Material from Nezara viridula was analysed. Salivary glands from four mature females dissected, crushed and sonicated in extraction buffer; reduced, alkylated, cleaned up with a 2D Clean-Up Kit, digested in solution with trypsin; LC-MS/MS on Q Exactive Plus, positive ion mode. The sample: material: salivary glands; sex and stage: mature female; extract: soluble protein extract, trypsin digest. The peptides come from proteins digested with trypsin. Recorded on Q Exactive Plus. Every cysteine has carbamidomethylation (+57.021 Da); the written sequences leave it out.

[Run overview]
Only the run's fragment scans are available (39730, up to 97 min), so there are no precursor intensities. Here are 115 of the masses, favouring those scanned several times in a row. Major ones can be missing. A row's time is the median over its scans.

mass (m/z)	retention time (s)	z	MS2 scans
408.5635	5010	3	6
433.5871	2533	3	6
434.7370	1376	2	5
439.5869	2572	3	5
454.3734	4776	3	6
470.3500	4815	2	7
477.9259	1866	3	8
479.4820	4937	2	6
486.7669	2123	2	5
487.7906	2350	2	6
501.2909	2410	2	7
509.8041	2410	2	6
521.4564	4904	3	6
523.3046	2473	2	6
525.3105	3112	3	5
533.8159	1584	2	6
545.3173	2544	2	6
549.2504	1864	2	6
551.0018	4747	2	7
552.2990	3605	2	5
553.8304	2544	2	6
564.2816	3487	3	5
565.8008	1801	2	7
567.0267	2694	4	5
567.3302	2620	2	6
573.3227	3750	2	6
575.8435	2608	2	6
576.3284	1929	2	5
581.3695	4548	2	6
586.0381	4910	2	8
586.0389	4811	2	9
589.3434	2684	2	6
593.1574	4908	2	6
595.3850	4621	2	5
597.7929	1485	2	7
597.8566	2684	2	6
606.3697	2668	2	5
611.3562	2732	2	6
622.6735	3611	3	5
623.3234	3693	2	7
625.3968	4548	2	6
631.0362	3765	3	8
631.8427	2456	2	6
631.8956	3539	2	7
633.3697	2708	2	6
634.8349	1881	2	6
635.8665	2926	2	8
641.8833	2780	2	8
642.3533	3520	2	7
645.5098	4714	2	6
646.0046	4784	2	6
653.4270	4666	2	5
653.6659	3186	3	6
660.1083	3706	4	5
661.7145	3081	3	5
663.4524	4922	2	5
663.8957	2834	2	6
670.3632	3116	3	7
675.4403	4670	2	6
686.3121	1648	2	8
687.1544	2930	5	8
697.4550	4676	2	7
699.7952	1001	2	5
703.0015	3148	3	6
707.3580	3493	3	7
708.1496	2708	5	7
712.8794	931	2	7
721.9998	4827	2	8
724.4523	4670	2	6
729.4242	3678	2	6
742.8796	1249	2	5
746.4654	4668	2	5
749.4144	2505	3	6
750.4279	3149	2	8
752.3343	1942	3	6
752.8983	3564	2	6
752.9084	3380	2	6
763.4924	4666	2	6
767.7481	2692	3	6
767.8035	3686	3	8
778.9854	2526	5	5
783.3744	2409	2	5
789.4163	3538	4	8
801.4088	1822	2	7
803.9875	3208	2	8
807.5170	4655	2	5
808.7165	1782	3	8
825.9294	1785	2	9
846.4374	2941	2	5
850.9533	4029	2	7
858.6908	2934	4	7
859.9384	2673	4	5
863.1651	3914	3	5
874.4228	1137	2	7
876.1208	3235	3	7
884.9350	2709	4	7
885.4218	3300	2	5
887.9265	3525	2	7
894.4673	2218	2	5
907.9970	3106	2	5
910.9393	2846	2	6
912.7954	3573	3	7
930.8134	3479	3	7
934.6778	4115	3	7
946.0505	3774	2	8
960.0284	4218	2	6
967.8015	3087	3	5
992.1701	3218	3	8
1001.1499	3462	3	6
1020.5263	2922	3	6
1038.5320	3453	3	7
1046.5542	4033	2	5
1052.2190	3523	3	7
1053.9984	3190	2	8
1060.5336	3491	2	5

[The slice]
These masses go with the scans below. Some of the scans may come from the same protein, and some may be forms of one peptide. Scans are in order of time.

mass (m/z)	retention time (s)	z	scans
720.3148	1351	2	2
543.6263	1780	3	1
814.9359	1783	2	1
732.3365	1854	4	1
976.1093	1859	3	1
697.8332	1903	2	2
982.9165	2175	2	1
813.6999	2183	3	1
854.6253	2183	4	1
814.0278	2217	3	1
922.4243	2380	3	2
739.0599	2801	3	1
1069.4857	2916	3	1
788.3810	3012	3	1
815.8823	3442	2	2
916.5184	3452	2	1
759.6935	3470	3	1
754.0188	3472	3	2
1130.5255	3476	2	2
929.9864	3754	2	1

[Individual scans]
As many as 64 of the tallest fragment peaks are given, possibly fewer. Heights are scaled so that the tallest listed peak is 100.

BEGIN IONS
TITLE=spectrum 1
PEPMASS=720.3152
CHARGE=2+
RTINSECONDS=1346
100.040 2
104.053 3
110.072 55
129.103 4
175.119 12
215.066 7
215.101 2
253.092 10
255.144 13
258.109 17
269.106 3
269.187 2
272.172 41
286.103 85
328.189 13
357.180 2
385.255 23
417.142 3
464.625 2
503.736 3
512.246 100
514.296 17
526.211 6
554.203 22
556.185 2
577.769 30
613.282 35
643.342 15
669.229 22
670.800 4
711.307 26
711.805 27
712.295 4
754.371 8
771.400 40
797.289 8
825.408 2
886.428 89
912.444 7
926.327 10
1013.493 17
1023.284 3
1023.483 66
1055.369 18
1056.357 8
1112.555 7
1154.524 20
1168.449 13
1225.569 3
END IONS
Putative peptide: (ac)-GDAMHDQEELPR
Estimated confidence: very high
Interpreted peaks: 175.119 (y1), 272.172 (y2), 385.255 (y3), 514.296 (y4), 643.342 (y5), 771.400 (y6), 886.428 (y7), 1023.483 (y8), 512.246 (y8++), 1154.524 (y9), 577.769 (y9++), 1225.569 (y10), 613.282 (y10++), 670.800 (y11++), 100.040 (b1), 215.066 (b2), 286.103 (b3), 417.142 (b4), 554.203 (b5), 669.229 (b6), 797.289 (b7), 926.327 (b8), 1055.369 (b9), 1168.449 (b10), 255.144 (y2-NH3), 754.371 (y6-NH3), 503.736 (y8-NH3++), 258.109 (a3), 526.211 (a5), 711.307 (parent-H2O++), 711.805 (parent-NH3++), 253.092 (internal HD), 269.106 (internal MH), 104.053 (imm. M), 110.072 (imm. H)

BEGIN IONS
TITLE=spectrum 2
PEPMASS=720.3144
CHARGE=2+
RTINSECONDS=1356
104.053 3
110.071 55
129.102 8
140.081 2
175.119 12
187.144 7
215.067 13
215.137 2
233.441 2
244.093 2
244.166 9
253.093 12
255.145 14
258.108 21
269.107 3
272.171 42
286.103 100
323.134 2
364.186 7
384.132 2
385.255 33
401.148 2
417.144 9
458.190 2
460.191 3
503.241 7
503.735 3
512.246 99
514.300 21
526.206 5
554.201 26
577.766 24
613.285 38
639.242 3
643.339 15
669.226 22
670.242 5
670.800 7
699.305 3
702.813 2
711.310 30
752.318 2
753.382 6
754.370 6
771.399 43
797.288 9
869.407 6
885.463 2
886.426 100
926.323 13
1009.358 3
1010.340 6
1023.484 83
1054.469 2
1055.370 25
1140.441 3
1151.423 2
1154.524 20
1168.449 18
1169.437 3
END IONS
The same precursor as scan 1 and at about the same time. Recurring here: scan 1's y6, y7, y8, y8++, y9, y9++, y10++ and y11++.
Putative peptide: (ac)-GDAMHDQEELPR
Estimated confidence: very high
Interpreted peaks: 175.119 (y1), 272.171 (y2), 385.255 (y3), 514.300 (y4), 643.339 (y5), 771.399 (y6), 886.426 (y7), 1023.484 (y8), 512.246 (y8++), 1154.524 (y9), 577.766 (y9++), 613.285 (y10++), 670.800 (y11++), 215.067 (b2), 286.103 (b3), 417.144 (b4), 554.201 (b5), 669.226 (b6), 797.288 (b7), 926.323 (b8), 1055.370 (b9), 1168.449 (b10), 255.145 (y2-NH3), 753.382 (y6-H2O), 754.370 (y6-NH3), 869.407 (y7-NH3), 503.241 (y8-H2O++), 503.735 (y8-NH3++), 1151.423 (b10-NH3), 258.108 (a3), 526.206 (a5), 711.310 (parent-H2O++), 244.093 (internal DQ), 253.093 (internal HD), 269.107 (internal MH), 384.132 (internal MHD), 104.053 (imm. M), 110.071 (imm. H)

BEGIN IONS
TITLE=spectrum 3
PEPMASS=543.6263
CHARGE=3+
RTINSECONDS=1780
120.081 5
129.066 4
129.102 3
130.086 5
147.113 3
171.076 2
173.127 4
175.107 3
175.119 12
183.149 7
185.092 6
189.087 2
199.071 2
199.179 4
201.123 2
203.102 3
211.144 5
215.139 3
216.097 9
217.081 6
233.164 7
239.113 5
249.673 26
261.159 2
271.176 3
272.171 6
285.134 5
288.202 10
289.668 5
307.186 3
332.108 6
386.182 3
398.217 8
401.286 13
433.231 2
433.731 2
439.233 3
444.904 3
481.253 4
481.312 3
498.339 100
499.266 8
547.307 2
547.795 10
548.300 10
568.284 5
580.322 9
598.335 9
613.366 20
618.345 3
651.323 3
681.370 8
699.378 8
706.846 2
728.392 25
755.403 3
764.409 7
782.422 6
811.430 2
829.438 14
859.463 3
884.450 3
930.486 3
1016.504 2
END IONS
Putative peptide: IFHTVTTTDDPIIR
Estimated confidence: very high
Interpreted peaks: 175.119 (y1), 288.202 (y2), 401.286 (y3), 498.339 (y4), 249.673 (y4++), 613.366 (y5), 307.186 (y5++), 728.392 (y6), 829.438 (y7), 930.486 (y8), 261.159 (b2), 398.217 (b3), 499.266 (b4), 598.335 (b5), 699.378 (b6), 1016.504 (b9), 271.176 (y2-NH3), 481.312 (y4-NH3), 811.430 (y7-H2O), 481.253 (b4-H2O), 580.322 (b5-H2O), 681.370 (b6-H2O), 782.422 (b7-H2O), 233.164 (a2), 173.127 (internal TV-CO), 175.107 (internal TT-CO), 183.149 (internal PI-CO), 185.092 (internal TT-H2O), 189.087 (internal TD-CO), 199.071 (internal TD-H2O), 201.123 (internal TV), 203.102 (internal TT), 211.144 (internal PI), 217.081 (internal TD), 239.113 (internal HT), 285.134 (internal FH), 332.108 (internal TDD), 386.182 (internal FHT), 120.081 (imm. F)

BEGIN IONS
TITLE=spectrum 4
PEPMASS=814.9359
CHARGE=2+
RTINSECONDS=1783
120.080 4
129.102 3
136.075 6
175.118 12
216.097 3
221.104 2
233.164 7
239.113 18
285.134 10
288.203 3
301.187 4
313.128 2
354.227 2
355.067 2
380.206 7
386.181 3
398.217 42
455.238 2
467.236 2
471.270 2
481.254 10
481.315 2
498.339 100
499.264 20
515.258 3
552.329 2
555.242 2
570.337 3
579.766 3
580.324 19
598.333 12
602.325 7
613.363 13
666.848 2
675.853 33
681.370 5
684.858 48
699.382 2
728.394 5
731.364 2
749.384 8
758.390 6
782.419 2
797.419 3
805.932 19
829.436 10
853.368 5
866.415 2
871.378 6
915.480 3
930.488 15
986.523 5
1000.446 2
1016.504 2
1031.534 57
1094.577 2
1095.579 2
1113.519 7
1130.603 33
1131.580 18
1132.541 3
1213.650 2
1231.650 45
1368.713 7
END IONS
Same neutral mass as scan 3, at another charge and at about the same time. Recurring here: that scan's b9, y1, y2, y4, y5, y6, y7 and y8.
Putative peptide: IFHTVTTTDDPIIR
Estimated confidence: very high
Interpreted peaks: 175.118 (y1), 288.203 (y2), 498.339 (y4), 613.363 (y5), 728.394 (y6), 829.436 (y7), 930.488 (y8), 1031.534 (y9), 1130.603 (y10), 1231.650 (y11), 1368.713 (y12), 684.858 (y12++), 758.390 (y13++), 398.217 (b3), 499.264 (b4), 598.333 (b5), 699.382 (b6), 1016.504 (b9), 481.315 (y4-NH3), 1213.650 (y11-H2O), 675.853 (y12-H2O++), 749.384 (y13-H2O++), 380.206 (b3-H2O), 481.254 (b4-H2O), 580.324 (b5-H2O), 681.370 (b6-H2O), 782.419 (b7-H2O), 1113.519 (b10-H2O), 233.164 (a2), 471.270 (a4), 570.337 (a5), 805.932 (parent-H2O++), 221.104 (internal HT-H2O), 239.113 (internal HT), 285.134 (internal FH), 386.181 (internal FHT), 120.080 (imm. F)

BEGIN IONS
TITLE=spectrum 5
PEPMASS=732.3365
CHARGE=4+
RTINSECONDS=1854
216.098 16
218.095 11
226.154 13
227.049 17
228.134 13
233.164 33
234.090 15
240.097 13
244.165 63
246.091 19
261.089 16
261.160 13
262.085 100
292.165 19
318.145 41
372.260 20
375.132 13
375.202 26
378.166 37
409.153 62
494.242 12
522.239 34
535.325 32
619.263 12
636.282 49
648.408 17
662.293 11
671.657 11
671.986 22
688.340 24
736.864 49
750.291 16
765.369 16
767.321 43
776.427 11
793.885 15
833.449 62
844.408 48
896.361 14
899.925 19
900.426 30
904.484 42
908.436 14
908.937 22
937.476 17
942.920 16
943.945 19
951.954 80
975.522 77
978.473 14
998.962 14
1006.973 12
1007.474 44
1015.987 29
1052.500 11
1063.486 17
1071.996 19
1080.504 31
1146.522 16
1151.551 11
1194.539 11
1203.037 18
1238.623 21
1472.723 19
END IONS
Putative peptide: TCFINMEQSQTNPHSVDCEIYKPK
Estimated confidence: very high
Interpreted peaks: 244.165 (y2), 372.260 (y3), 535.325 (y4), 648.408 (y5), 937.476 (y7), 1052.500 (y8), 1238.623 (y10), 688.340 (y11++), 1472.723 (y12), 736.864 (y12++), 793.885 (y13++), 844.408 (y14++), 908.436 (y15++), 951.954 (y16++), 1015.987 (y17++), 1080.504 (y18++), 1203.037 (y20++), 262.085 (b2), 409.153 (b3), 522.239 (b4), 636.282 (b5), 767.321 (b6), 896.361 (b7), 226.154 (y2-H2O), 899.925 (y15-NH3++), 1006.973 (y17-H2O++), 1007.474 (y17-NH3++), 1071.996 (y18-NH3++), 1194.539 (y20-NH3++), 750.291 (b6-NH3), 234.090 (a2), 494.242 (a4), 216.098 (internal QS), 218.095 (internal NM-CO), 228.134 (internal IN), 233.164 (internal FI-CO), 246.091 (internal NM), 261.089 (internal ME), 261.160 (internal FI), 292.165 (internal YK), 375.132 (internal NME), 375.202 (internal FIN), 900.426 (y15-NH3++ isotope), 908.937 (y15++ isotope)

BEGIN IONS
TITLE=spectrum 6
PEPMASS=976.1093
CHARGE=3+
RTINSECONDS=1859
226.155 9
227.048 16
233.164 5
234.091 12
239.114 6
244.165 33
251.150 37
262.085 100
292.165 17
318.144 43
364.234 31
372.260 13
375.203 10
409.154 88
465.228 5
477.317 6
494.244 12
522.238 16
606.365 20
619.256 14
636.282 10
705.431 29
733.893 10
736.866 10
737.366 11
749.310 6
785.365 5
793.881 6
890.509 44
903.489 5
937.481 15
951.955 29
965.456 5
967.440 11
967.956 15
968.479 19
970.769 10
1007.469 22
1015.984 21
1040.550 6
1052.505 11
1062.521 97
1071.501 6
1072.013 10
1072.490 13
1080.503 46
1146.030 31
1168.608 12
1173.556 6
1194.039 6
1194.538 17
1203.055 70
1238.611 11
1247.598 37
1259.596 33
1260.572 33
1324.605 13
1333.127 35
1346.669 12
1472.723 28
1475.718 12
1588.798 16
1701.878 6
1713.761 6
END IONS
Same neutral mass as scan 5, at another charge and at about the same time. The peaks in common include scan 5's y10, y12, y12++, y13++, y16++, y17++, y18++ and y20++.
Putative peptide: TCFINMEQSQTNPHSVDCEIYKPK
Estimated confidence: very high
Interpreted peaks: 244.165 (y2), 372.260 (y3), 937.481 (y7), 1052.505 (y8), 1238.611 (y10), 1472.723 (y12), 736.866 (y12++), 793.881 (y13++), 951.955 (y16++), 1015.984 (y17++), 1080.503 (y18++), 1146.030 (y19++), 1203.055 (y20++), 1259.596 (y21++), 1333.127 (y22++), 262.085 (b2), 409.154 (b3), 522.238 (b4), 636.282 (b5), 226.155 (y2-H2O), 785.365 (y13-NH3++), 1007.469 (y17-NH3++), 1071.501 (y18-H2O++), 1194.039 (y20-H2O++), 1194.538 (y20-NH3++), 1324.605 (y22-NH3++), 619.256 (b5-NH3), 749.310 (b6-H2O), 234.091 (a2), 494.244 (a4), 292.165 (internal YK), 375.203 (internal FIN), 737.366 (y12++ isotope)

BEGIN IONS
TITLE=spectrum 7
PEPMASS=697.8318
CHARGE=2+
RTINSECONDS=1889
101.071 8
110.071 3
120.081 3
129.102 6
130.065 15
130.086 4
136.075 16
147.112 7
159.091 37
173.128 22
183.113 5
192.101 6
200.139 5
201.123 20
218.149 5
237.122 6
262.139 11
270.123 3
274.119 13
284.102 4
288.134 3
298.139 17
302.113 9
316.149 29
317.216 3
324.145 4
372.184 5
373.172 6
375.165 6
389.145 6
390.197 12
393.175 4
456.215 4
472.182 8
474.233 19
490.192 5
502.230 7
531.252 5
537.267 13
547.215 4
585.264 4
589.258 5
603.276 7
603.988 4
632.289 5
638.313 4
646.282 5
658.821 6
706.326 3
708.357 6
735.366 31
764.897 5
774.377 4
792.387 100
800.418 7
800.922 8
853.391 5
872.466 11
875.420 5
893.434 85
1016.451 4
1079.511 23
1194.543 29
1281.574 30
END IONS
Putative peptide: ISDWTGPTFQDK
Estimated confidence: very high
Interpreted peaks: 147.112 (y1), 262.139 (y2), 390.197 (y3), 537.267 (y4), 638.313 (y5), 735.366 (y6), 792.387 (y7), 893.434 (y8), 1079.511 (y9), 1194.543 (y10), 1281.574 (y11), 201.123 (b2), 316.149 (b3), 502.230 (b4), 603.276 (b5), 129.102 (y1-H2O), 130.086 (y1-NH3), 372.184 (y3-H2O), 373.172 (y3-NH3), 774.377 (y7-H2O), 875.420 (y8-H2O), 531.252 (y9-H2O++), 589.258 (y10-NH3++), 632.289 (y11-H2O++), 183.113 (b2-H2O), 298.139 (b3-H2O), 585.264 (b5-H2O), 173.128 (a2), 474.233 (a4), 270.123 (internal WT-H2O), 274.119 (internal DW-CO), 288.134 (internal WT), 302.113 (internal DW), 389.145 (internal SDW), 490.192 (internal SDWT), 101.071 (imm. Q), 120.081 (imm. F), 159.091 (imm. W)

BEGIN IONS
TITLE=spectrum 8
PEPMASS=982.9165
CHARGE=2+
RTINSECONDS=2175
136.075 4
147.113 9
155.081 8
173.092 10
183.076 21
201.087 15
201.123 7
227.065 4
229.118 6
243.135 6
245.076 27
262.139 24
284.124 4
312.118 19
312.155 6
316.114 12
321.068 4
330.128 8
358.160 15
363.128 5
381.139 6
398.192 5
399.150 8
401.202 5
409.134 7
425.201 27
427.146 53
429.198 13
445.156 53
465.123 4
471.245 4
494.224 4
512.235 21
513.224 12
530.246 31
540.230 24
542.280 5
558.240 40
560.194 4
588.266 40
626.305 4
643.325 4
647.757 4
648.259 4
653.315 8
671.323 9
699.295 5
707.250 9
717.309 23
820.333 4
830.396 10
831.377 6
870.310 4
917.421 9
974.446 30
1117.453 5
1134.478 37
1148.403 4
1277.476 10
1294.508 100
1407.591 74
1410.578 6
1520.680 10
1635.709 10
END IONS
Putative peptide: EAEDIICCGSLEYYDK
Estimated confidence: very high
Interpreted peaks: 147.113 (y1), 262.139 (y2), 425.201 (y3), 588.266 (y4), 717.309 (y5), 830.396 (y6), 917.421 (y7), 974.446 (y8), 1134.478 (y9), 1294.508 (y10), 647.757 (y10++), 1407.591 (y11), 1520.680 (y12), 1635.709 (y13), 201.087 (b2), 330.128 (b3), 445.156 (b4), 558.240 (b5), 671.323 (b6), 699.295 (y5-H2O), 1117.453 (y9-NH3), 1277.476 (y10-NH3), 183.076 (b2-H2O), 312.118 (b3-H2O), 427.146 (b4-H2O), 540.230 (b5-H2O), 653.315 (b6-H2O), 173.092 (a2), 530.246 (a5), 643.325 (a6), 201.123 (internal SL), 227.065 (internal ED-H2O), 229.118 (internal DI), 243.135 (internal LE), 245.076 (internal ED), 316.114 (internal AED), 321.068 (internal CC), 358.160 (internal EDI), 429.198 (internal AEDI), 465.123 (internal CCGS), 471.245 (internal EDII), 136.075 (imm. Y), 648.259 (y10++ isotope)

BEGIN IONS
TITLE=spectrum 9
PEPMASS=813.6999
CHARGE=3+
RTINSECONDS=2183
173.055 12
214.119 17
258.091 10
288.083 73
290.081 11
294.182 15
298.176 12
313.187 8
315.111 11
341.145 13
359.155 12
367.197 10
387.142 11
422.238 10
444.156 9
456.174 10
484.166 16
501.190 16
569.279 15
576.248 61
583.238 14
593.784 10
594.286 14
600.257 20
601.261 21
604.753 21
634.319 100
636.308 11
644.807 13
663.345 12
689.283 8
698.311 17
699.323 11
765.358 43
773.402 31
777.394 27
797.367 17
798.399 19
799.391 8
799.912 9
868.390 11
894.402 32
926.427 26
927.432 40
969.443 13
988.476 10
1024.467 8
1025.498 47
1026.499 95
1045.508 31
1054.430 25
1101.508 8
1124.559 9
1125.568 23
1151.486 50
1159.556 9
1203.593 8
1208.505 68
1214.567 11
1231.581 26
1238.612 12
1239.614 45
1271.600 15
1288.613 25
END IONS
Putative peptide: TPVIHDNPNGWGPCEMPDQFK
Estimated confidence: very high
Interpreted peaks: 294.182 (y2), 422.238 (y3), 634.319 (y5), 765.358 (y6), 894.402 (y7), 1054.430 (y8), 1151.486 (y9), 576.248 (y9++), 1208.505 (y10), 604.753 (y10++), 298.176 (b3), 663.345 (b6), 777.394 (b7), 988.476 (b9), 1045.508 (b10), 1231.581 (b11), 1288.613 (b12), 644.807 (b12++), 689.283 (y11-NH3++), 1214.567 (b11-NH3), 1203.593 (a11), 258.091 (internal PC), 290.081 (internal CE), 315.111 (internal GPC), 341.145 (internal PDQ), 444.156 (internal GPCE)
Another precursor seems to contribute: DGDVNVVEVEAMGYK, 2+, precursor 812.88. Ions: 173.055 (b2), 288.083 (b3), 367.197 (y3), 501.190 (b5), 600.257 (b6), 926.427 (y8), 1025.498 (y9), 1124.559 (y10), 1238.612 (y11)

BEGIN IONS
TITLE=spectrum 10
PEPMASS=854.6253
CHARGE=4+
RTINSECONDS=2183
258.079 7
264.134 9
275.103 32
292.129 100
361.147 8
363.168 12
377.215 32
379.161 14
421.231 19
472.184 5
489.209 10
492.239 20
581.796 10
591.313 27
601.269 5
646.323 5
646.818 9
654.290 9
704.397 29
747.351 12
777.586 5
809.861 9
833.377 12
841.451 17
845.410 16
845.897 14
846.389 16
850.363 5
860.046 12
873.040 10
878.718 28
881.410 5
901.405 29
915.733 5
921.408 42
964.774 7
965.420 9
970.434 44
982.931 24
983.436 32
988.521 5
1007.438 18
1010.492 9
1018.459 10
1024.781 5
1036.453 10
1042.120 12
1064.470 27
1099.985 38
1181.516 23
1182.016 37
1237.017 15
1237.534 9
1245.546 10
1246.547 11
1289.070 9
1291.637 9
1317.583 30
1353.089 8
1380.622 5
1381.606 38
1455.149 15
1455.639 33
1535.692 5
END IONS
Putative peptide: YQSQFGAGSQYAYYHEEDESSFHLVDTTR
Estimated confidence: very high
Interpreted peaks: 377.215 (y3), 492.239 (y4), 591.313 (y5), 704.397 (y6), 841.451 (y7), 421.231 (y7++), 988.521 (y8), 581.796 (y10++), 1291.637 (y11), 646.323 (y11++), 1535.692 (y13), 901.405 (y15++), 601.269 (y15+++), 982.931 (y16++), 1064.470 (y17++), 1099.985 (y18++), 1181.516 (y19++), 1245.546 (y20++), 1289.070 (y21++), 1317.583 (y22++), 878.718 (y22+++), 1353.089 (y23++), 1381.606 (y24++), 921.408 (y24+++), 1455.149 (y25++), 970.434 (y25+++), 1042.120 (y27+++), 292.129 (b2), 379.161 (b3), 654.290 (b5), 1237.017 (y20-NH3++), 275.103 (b2-NH3), 361.147 (b3-H2O), 489.209 (b4-H2O), 1036.453 (b10-H2O), 264.134 (a2), 850.363 (parent-NH3++++), 363.168 (internal SQF), 983.436 (y16++ isotope), 1182.016 (y19++ isotope), 1455.639 (y25++ isotope)

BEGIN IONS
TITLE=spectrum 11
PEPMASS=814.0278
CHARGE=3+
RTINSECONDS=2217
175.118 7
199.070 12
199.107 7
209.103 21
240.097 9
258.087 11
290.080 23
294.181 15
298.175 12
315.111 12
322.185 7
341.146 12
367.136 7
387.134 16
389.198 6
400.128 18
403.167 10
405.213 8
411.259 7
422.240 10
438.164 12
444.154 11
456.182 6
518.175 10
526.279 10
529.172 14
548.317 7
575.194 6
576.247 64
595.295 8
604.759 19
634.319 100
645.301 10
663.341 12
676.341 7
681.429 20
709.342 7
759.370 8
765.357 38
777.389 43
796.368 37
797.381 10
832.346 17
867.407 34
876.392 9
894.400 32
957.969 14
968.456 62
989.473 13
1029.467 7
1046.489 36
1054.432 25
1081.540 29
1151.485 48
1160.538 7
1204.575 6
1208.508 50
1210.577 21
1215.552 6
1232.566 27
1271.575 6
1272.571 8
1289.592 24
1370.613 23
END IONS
Against scan 9, this peptide measures about 0.98 Da heavier. Recurring here: scan 9's y5, y6, y7, y8, y9, y9++, y10 and y10++. Moved by the same mass, divided by the ion's charge: scan 9's b9 to 989.473, b10 to 1046.489, b11 to 1232.566, b12 to 1289.592, b12++ to 645.301.
Putative peptide: TPVIHDNPN(deam)GWGPCEMPDQFK
Estimated confidence: high
Interpreted peaks: 294.181 (y2), 422.240 (y3), 634.319 (y5), 765.357 (y6), 894.400 (y7), 1054.432 (y8), 1151.485 (y9), 576.247 (y9++), 1208.508 (y10), 604.759 (y10++), 832.346 (y14++), 199.107 (b2), 298.175 (b3), 411.259 (b4), 548.317 (b5), 663.341 (b6), 777.389 (b7), 389.198 (b7++), 989.473 (b9), 1046.489 (b10), 1232.566 (b11), 1289.592 (b12), 645.301 (b12++), 405.213 (y3-NH3), 876.392 (y7-H2O), 759.370 (b7-H2O), 1029.467 (b10-NH3), 1215.552 (b11-NH3), 1271.575 (b12-H2O), 1272.571 (b12-NH3), 1204.575 (a11), 290.080 (internal CE), 315.111 (internal GPC), 341.146 (internal PDQ), 367.136 (internal HDN), 387.134 (internal PCE), 444.154 (internal GPCE), 518.175 (internal PCEM), 676.341 (internal PVIHDN)

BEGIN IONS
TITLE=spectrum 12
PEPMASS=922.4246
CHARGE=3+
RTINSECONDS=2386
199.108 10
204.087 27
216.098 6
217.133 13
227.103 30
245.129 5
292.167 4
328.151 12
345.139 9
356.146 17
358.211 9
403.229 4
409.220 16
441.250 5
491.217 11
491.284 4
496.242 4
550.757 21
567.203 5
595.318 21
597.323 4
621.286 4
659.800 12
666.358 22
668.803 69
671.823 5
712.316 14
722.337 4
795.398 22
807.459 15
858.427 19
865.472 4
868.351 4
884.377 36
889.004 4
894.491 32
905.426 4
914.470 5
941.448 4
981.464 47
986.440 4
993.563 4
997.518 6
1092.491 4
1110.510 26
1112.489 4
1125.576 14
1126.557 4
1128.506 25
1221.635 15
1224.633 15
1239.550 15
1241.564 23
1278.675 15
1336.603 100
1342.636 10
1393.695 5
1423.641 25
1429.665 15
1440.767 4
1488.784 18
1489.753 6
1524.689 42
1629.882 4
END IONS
Putative peptide: YKFDESNPFITSPEEGEEASVAYR
Estimated confidence: very high
Interpreted peaks: 409.220 (y3), 595.318 (y5), 666.358 (y6), 795.398 (y7), 981.464 (y9), 1110.510 (y10), 1239.550 (y11), 1336.603 (y12), 668.803 (y12++), 1423.641 (y13), 712.316 (y13++), 1524.689 (y14), 941.448 (y17++), 292.167 (b2), 884.377 (b7), 491.217 (b8++), 1128.506 (b9), 1241.564 (b10), 621.286 (b10++), 1342.636 (b11), 671.823 (b11++), 1429.665 (b12), 1092.491 (y10-H2O), 659.800 (y12-H2O++), 199.108 (internal PE-CO), 217.133 (internal PF-CO), 227.103 (internal PE), 245.129 (internal PF), 356.146 (internal PEE), 358.211 (internal PFI)

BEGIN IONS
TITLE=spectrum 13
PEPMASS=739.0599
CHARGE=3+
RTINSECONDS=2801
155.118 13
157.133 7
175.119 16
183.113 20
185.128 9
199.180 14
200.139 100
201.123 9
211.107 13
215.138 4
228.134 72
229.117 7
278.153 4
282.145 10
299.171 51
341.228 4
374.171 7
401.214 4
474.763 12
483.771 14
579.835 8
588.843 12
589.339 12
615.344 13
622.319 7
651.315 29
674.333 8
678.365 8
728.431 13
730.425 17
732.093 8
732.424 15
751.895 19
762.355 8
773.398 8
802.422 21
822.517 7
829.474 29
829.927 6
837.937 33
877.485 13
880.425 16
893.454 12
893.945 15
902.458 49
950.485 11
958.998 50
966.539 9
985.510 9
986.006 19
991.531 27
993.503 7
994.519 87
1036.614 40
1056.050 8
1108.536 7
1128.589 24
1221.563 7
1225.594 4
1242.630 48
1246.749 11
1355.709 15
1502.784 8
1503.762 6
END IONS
Putative peptide: NLALEATFINHNFSQQVLR
Estimated confidence: very high
Interpreted peaks: 175.119 (y1), 730.425 (y6), 877.485 (y7), 991.531 (y8), 1128.589 (y9), 1242.630 (y10), 1355.709 (y11), 678.365 (y11++), 1502.784 (y12), 751.895 (y12++), 802.422 (y13++), 837.937 (y14++), 902.458 (y15++), 958.998 (y16++), 994.519 (y17++), 228.134 (b2), 299.171 (b3), 1225.594 (y10-NH3), 893.454 (y15-H2O++), 893.945 (y15-NH3++), 950.485 (y16-NH3++), 985.510 (y17-H2O++), 986.006 (y17-NH3++), 211.107 (b2-NH3), 282.145 (b3-NH3), 200.139 (a2)
Another precursor seems to contribute: ALRPTLGIVDPLHTLTLPER, 3+, precursor 738.10. Ions: 185.128 (b2), 341.228 (b3), 401.214 (y3), 615.344 (y5), 728.431 (y6), 822.517 (b8), 829.474 (y7), 966.539 (y8), 1036.614 (b10), 1246.749 (b12)

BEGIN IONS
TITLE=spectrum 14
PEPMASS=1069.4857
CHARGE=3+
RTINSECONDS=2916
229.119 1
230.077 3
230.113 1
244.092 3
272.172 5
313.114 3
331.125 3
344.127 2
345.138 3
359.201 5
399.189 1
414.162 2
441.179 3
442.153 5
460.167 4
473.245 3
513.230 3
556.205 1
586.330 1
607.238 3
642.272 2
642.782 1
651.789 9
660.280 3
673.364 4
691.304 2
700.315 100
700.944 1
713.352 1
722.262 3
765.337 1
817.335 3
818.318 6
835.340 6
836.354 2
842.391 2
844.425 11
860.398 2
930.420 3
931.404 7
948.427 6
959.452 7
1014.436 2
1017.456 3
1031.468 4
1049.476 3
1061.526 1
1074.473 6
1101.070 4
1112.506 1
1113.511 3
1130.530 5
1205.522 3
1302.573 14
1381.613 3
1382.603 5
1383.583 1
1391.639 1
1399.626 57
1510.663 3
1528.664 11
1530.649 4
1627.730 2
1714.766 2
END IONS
Putative peptide: DNTEFDLLTVNETSVEPPMDDGNSLNSPR
Estimated confidence: very high
Interpreted peaks: 272.172 (y2), 359.201 (y3), 473.245 (y4), 586.330 (y5), 673.364 (y6), 844.425 (y8), 959.452 (y9), 1074.473 (y10), 1205.522 (y11), 1302.573 (y12), 651.789 (y12++), 1399.626 (y13), 700.315 (y13++), 1528.664 (y14), 1627.730 (y15), 1714.766 (y16), 230.077 (b2), 331.125 (b3), 460.167 (b4), 607.238 (b5), 722.262 (b6), 835.340 (b7), 948.427 (b8), 1049.476 (b9), 1391.639 (b12), 642.782 (y12-H2O++), 1381.613 (y13-H2O), 1382.603 (y13-NH3), 691.304 (y13-H2O++), 1510.663 (y14-H2O), 313.114 (b3-H2O), 442.153 (b4-H2O), 817.335 (b7-H2O), 818.318 (b7-NH3), 930.420 (b8-H2O), 931.404 (b8-NH3), 1031.468 (b9-H2O), 1130.530 (b10-H2O), 229.119 (internal DL), 244.092 (internal NE), 344.127 (internal PMD), 345.138 (internal NTE), 441.179 (internal PPMD), 556.205 (internal PPMDD)

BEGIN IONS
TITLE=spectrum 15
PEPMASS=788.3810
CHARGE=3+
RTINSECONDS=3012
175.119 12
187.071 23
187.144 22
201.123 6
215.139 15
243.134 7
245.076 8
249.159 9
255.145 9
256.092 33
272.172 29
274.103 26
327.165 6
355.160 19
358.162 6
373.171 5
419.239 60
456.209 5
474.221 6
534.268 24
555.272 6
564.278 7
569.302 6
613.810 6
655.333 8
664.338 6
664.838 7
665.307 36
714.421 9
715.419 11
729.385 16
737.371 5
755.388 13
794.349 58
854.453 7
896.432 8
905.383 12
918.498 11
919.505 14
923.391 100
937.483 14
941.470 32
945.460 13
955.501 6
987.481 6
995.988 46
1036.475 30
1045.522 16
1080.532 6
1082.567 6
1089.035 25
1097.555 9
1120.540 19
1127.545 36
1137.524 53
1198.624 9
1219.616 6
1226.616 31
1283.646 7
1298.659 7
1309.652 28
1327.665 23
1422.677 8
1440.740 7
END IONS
Putative peptide: DASVTVRPDWVTIEEMDFPR
Estimated confidence: very high
Interpreted peaks: 175.119 (y1), 272.172 (y2), 419.239 (y3), 534.268 (y4), 665.307 (y5), 794.349 (y6), 923.391 (y7), 1036.475 (y8), 1137.524 (y9), 1422.677 (y11), 945.460 (y15++), 995.988 (y16++), 1045.522 (y17++), 1089.035 (y18++), 187.071 (b2), 274.103 (b3), 373.171 (b4), 474.221 (b5), 729.385 (b7), 941.470 (b9), 1127.545 (b10), 564.278 (b10++), 1226.616 (b11), 613.810 (b11++), 1327.665 (b12), 664.338 (b12++), 1440.740 (b13), 255.145 (y2-NH3), 905.383 (y7-H2O), 987.481 (y16-NH3++), 1080.532 (y18-NH3++), 256.092 (b3-H2O), 355.160 (b4-H2O), 456.209 (b5-H2O), 555.272 (b6-H2O), 1309.652 (b12-H2O), 655.333 (b12-H2O++), 1198.624 (a11), 187.144 (internal TI-CO), 201.123 (internal VT), 215.139 (internal TI), 243.134 (internal IE), 664.838 (b12++ isotope)

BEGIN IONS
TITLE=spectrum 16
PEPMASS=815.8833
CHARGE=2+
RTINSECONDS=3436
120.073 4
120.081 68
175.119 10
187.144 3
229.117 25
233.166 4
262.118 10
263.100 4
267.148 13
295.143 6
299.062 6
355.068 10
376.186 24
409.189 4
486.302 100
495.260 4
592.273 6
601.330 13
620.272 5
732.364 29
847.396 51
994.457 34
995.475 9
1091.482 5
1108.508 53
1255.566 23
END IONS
Putative peptide: LDFFNFDMDPTIR
Estimated confidence: very high
Interpreted peaks: 175.119 (y1), 486.302 (y4), 601.330 (y5), 732.364 (y6), 847.396 (y7), 994.457 (y8), 1108.508 (y9), 1255.566 (y10), 229.117 (b2), 376.186 (b3), 1091.482 (y9-NH3), 620.272 (b5-NH3), 262.118 (internal FN), 263.100 (internal DF), 267.148 (internal FF-CO), 295.143 (internal FF), 409.189 (internal FFN), 120.081 (imm. F)

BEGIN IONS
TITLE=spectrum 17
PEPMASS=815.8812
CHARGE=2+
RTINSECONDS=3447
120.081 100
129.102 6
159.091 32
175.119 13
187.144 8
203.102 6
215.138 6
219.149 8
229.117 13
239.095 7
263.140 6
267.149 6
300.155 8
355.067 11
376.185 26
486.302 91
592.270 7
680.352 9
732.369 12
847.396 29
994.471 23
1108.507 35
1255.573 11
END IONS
Same precursor as scan 16 and at about the same time. Shared peaks include that scan's b3, y1, y4, y6, y7, y8, y9 and y10.
Putative peptide: LDFFNFDMDPTIR
Estimated confidence: very high
Interpreted peaks: 175.119 (y1), 486.302 (y4), 732.369 (y6), 847.396 (y7), 994.471 (y8), 1108.507 (y9), 1255.573 (y10), 229.117 (b2), 376.185 (b3), 187.144 (internal TI-CO), 215.138 (internal TI), 120.081 (imm. F)

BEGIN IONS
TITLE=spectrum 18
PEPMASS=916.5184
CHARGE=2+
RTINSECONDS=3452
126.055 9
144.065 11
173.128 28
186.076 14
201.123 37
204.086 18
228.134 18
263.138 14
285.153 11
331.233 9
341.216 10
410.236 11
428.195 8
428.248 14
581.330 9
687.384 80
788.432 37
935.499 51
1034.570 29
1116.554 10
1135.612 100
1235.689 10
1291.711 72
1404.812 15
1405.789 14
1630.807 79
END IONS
Putative peptide: SILNLGVTVFTPCVALK
Estimated confidence: very high
Interpreted peaks: 331.233 (y3), 687.384 (y6), 788.432 (y7), 935.499 (y8), 1034.570 (y9), 1135.612 (y10), 1291.711 (y12), 201.123 (b2), 428.248 (b4), 410.236 (b4-H2O), 581.330 (b6-NH3), 173.128 (a2), 228.134 (internal LN), 285.153 (internal NLG), 341.216 (internal ILN), 428.195 (internal PCVA)

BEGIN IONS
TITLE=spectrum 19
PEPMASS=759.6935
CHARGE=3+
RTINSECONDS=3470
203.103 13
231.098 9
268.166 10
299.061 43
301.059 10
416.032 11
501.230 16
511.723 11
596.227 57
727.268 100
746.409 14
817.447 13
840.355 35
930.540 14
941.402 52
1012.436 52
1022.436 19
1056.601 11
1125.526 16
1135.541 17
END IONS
Putative peptide: TEGNVYATDAILATLM(ox)CCTR isolated at M+1
Estimated confidence: moderate
Interpreted peaks: 596.227 (y4), 231.098 (b2), 501.230 (b5), 1022.436 (b10), 203.103 (a2)

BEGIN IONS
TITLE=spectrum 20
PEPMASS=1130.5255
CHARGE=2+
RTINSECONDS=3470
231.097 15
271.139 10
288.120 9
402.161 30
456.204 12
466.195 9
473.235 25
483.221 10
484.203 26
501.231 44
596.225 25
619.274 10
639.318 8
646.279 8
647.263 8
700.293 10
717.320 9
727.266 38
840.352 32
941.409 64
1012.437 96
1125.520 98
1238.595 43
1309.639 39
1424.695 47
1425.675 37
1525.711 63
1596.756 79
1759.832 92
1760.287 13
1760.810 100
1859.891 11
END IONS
Putative peptide: TEGNVYATDAILATLMCCTR
Estimated confidence: very high
Interpreted peaks: 596.225 (y4), 727.266 (y5), 840.352 (y6), 941.409 (y7), 1012.437 (y8), 1125.520 (y9), 1238.595 (y10), 1309.639 (y11), 1525.711 (y13), 1596.756 (y14), 1759.832 (y15), 231.097 (b2), 288.120 (b3), 402.161 (b4), 501.231 (b5), 483.221 (b5-H2O), 484.203 (b5-NH3), 646.279 (b6-H2O), 647.263 (b6-NH3), 717.320 (b7-H2O), 473.235 (a5), 271.139 (internal GNV)

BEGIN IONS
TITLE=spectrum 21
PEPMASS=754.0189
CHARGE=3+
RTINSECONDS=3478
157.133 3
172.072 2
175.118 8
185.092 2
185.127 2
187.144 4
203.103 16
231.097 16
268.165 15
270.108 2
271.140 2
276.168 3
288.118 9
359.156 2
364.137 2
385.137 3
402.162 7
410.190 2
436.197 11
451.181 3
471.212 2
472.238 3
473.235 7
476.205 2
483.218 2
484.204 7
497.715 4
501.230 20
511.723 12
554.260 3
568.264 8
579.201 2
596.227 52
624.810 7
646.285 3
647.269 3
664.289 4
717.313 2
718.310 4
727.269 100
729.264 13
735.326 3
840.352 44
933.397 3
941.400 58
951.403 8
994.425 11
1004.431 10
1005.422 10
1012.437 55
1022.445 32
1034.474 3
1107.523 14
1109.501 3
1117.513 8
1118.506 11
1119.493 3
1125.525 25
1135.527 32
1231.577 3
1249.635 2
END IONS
Same neutral mass as scan 20, at another charge and at about the same time. The peaks in common include scan 20's b4, b5, y4, y5, y6, y7, y8 and y9.
Putative peptide: TEGNVYATDAILATLMCCTR
Estimated confidence: very high
Interpreted peaks: 175.118 (y1), 276.168 (y2), 436.197 (y3), 596.227 (y4), 727.269 (y5), 364.137 (y5++), 840.352 (y6), 941.400 (y7), 1012.437 (y8), 1125.525 (y9), 231.097 (b2), 288.118 (b3), 402.162 (b4), 501.230 (b5), 664.289 (b6), 735.326 (b7), 951.403 (b9), 1022.445 (b10), 1135.527 (b11), 579.201 (y4-NH3), 994.425 (y8-H2O), 497.715 (y8-H2O++), 554.260 (y9-H2O++), 270.108 (b3-H2O), 385.137 (b4-NH3), 483.218 (b5-H2O), 484.204 (b5-NH3), 646.285 (b6-H2O), 647.269 (b6-NH3), 717.313 (b7-H2O), 718.310 (b7-NH3), 933.397 (b9-H2O), 1004.431 (b10-H2O), 1005.422 (b10-NH3), 1117.513 (b11-H2O), 1118.506 (b11-NH3), 1231.577 (b12-NH3), 203.103 (a2), 473.235 (a5), 1107.523 (a11), 157.133 (internal AI-CO), 172.072 (internal GN), 185.127 (internal AI), 271.140 (internal GNV), 359.156 (internal ATDA), 451.181 (internal YATD)

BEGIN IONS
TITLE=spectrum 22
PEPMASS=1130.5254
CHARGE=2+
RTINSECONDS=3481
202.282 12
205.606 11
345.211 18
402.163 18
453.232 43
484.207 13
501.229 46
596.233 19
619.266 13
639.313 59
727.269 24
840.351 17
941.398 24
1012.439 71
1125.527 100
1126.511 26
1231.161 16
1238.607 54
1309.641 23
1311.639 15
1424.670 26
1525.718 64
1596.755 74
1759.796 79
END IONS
The same precursor as scan 20 and at about the same time. The peaks in common include scan 20's y6, y7, y8, y9, y10, y11, y13 and y14.
Putative peptide: TEGNVYATDAILATLMCCTR
Estimated confidence: very high
Interpreted peaks: 596.233 (y4), 727.269 (y5), 840.351 (y6), 941.398 (y7), 1012.439 (y8), 1125.527 (y9), 1238.607 (y10), 1309.641 (y11), 1424.670 (y12), 1525.718 (y13), 1596.755 (y14), 402.163 (b4), 501.229 (b5), 484.207 (b5-NH3)

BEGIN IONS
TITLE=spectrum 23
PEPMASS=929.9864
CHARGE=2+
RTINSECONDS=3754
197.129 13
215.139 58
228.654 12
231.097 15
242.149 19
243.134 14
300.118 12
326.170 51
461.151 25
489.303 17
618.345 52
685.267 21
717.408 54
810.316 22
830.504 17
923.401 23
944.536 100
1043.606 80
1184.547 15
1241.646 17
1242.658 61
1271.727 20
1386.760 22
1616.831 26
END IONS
Putative peptide: EITEDDIVNLVEQTIK
Estimated confidence: very high
Interpreted peaks: 489.303 (y4), 618.345 (y5), 717.408 (y6), 830.504 (y7), 944.536 (y8), 1043.606 (y9), 1271.727 (y11), 1386.760 (y12), 1616.831 (y14), 243.134 (b2), 1241.646 (b11), 326.170 (b3-H2O), 685.267 (b6-H2O), 215.139 (a2), 231.097 (internal TE), 461.151 (internal TEDD)

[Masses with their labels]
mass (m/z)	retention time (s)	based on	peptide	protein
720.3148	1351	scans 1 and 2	(ac)-GDAMHDQEELPR	Eukaryotic translation initiation factor 3 subunit D (A0A9P0E2V2)
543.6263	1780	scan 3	IFHTVTTTDDPIIR	Eukaryotic translation initiation factor 3 subunit D (A0A9P0E2V2)
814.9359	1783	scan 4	IFHTVTTTDDPIIR	Eukaryotic translation initiation factor 3 subunit D (A0A9P0E2V2)
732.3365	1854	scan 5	TCFINMEQSQTNPHSVDCEIYKPK	Uncharacterized protein (A0A9P0H7F7)
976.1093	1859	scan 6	TCFINMEQSQTNPHSVDCEIYKPK	Uncharacterized protein (A0A9P0H7F7)
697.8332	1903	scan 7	ISDWTGPTFQDK	Eukaryotic translation initiation factor 3 subunit D (A0A9P0E2V2)
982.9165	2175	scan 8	EAEDIICCGSLEYYDK	Eukaryotic translation initiation factor 3 subunit D (A0A9P0E2V2)
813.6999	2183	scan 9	TPVIHDNPNGWGPCEMPDQFK	Eukaryotic translation initiation factor 3 subunit D (A0A9P0E2V2)
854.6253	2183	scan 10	YQSQFGAGSQYAYYHEEDESSFHLVDTTR	Eukaryotic translation initiation factor 3 subunit D (A0A9P0E2V2)
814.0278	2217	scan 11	TPVIHDNPN(deam)GWGPCEMPDQFK	Eukaryotic translation initiation factor 3 subunit D (A0A9P0E2V2)
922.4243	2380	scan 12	YKFDESNPFITSPEEGEEASVAYR	Eukaryotic translation initiation factor 3 subunit D (A0A9P0E2V2)
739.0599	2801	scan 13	NLALEATFINHNFSQQVLR	Eukaryotic translation initiation factor 3 subunit D (A0A9P0E2V2)
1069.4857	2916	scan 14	DNTEFDLLTVNETSVEPPMDDGNSLNSPR	Eukaryotic translation initiation factor 3 subunit D (A0A9P0E2V2)
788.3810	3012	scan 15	DASVTVRPDWVTIEEMDFPR	Eukaryotic translation initiation factor 3 subunit D (A0A9P0E2V2)
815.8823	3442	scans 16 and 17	LDFFNFDMDPTIR	Uncharacterized protein (A0A9P0H7F7)
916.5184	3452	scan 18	SILNLGVTVFTPCVALK	Uncharacterized protein (A0A9P0H7F7)
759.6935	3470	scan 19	TEGNVYATDAILATLM(ox)CCTR isolated at M+1 (uncertain)	Eukaryotic translation initiation factor 3 subunit D (A0A9P0E2V2), if the peptide is right
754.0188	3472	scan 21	TEGNVYATDAILATLMCCTR	Eukaryotic translation initiation factor 3 subunit D (A0A9P0E2V2)
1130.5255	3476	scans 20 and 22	TEGNVYATDAILATLMCCTR	Eukaryotic translation initiation factor 3 subunit D (A0A9P0E2V2)
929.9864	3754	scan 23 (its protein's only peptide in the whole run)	EITEDDIVNLVEQTIK	Phosducin domain-containing protein (A0A9P0HP50) (rests on one peptide)

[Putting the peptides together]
- Scans 1, 2, 3, 4, 7, 8, 9, 10, 11, 12, 13, 14, 15, 20, 21 and 22: 11 peptides of Eukaryotic translation initiation factor 3 subunit D (NEZAVI_LOCUS565, A0A9P0E2V2). These scans cover residues 2-13, 16-36, 52-63, 69-97, 158-177, 188-203, 222-235, 240-259, 281-328 and 334-357 of its 542 residues. Scan 19 may belong here too.
- Scans 5, 6, 16, 17 and 18: 3 peptides of Uncharacterized protein (NEZAVI_LOCUS6817, A0A9P0H7F7). These scans cover residues 133-149, 221-233 and 572-595 of its 599 residues.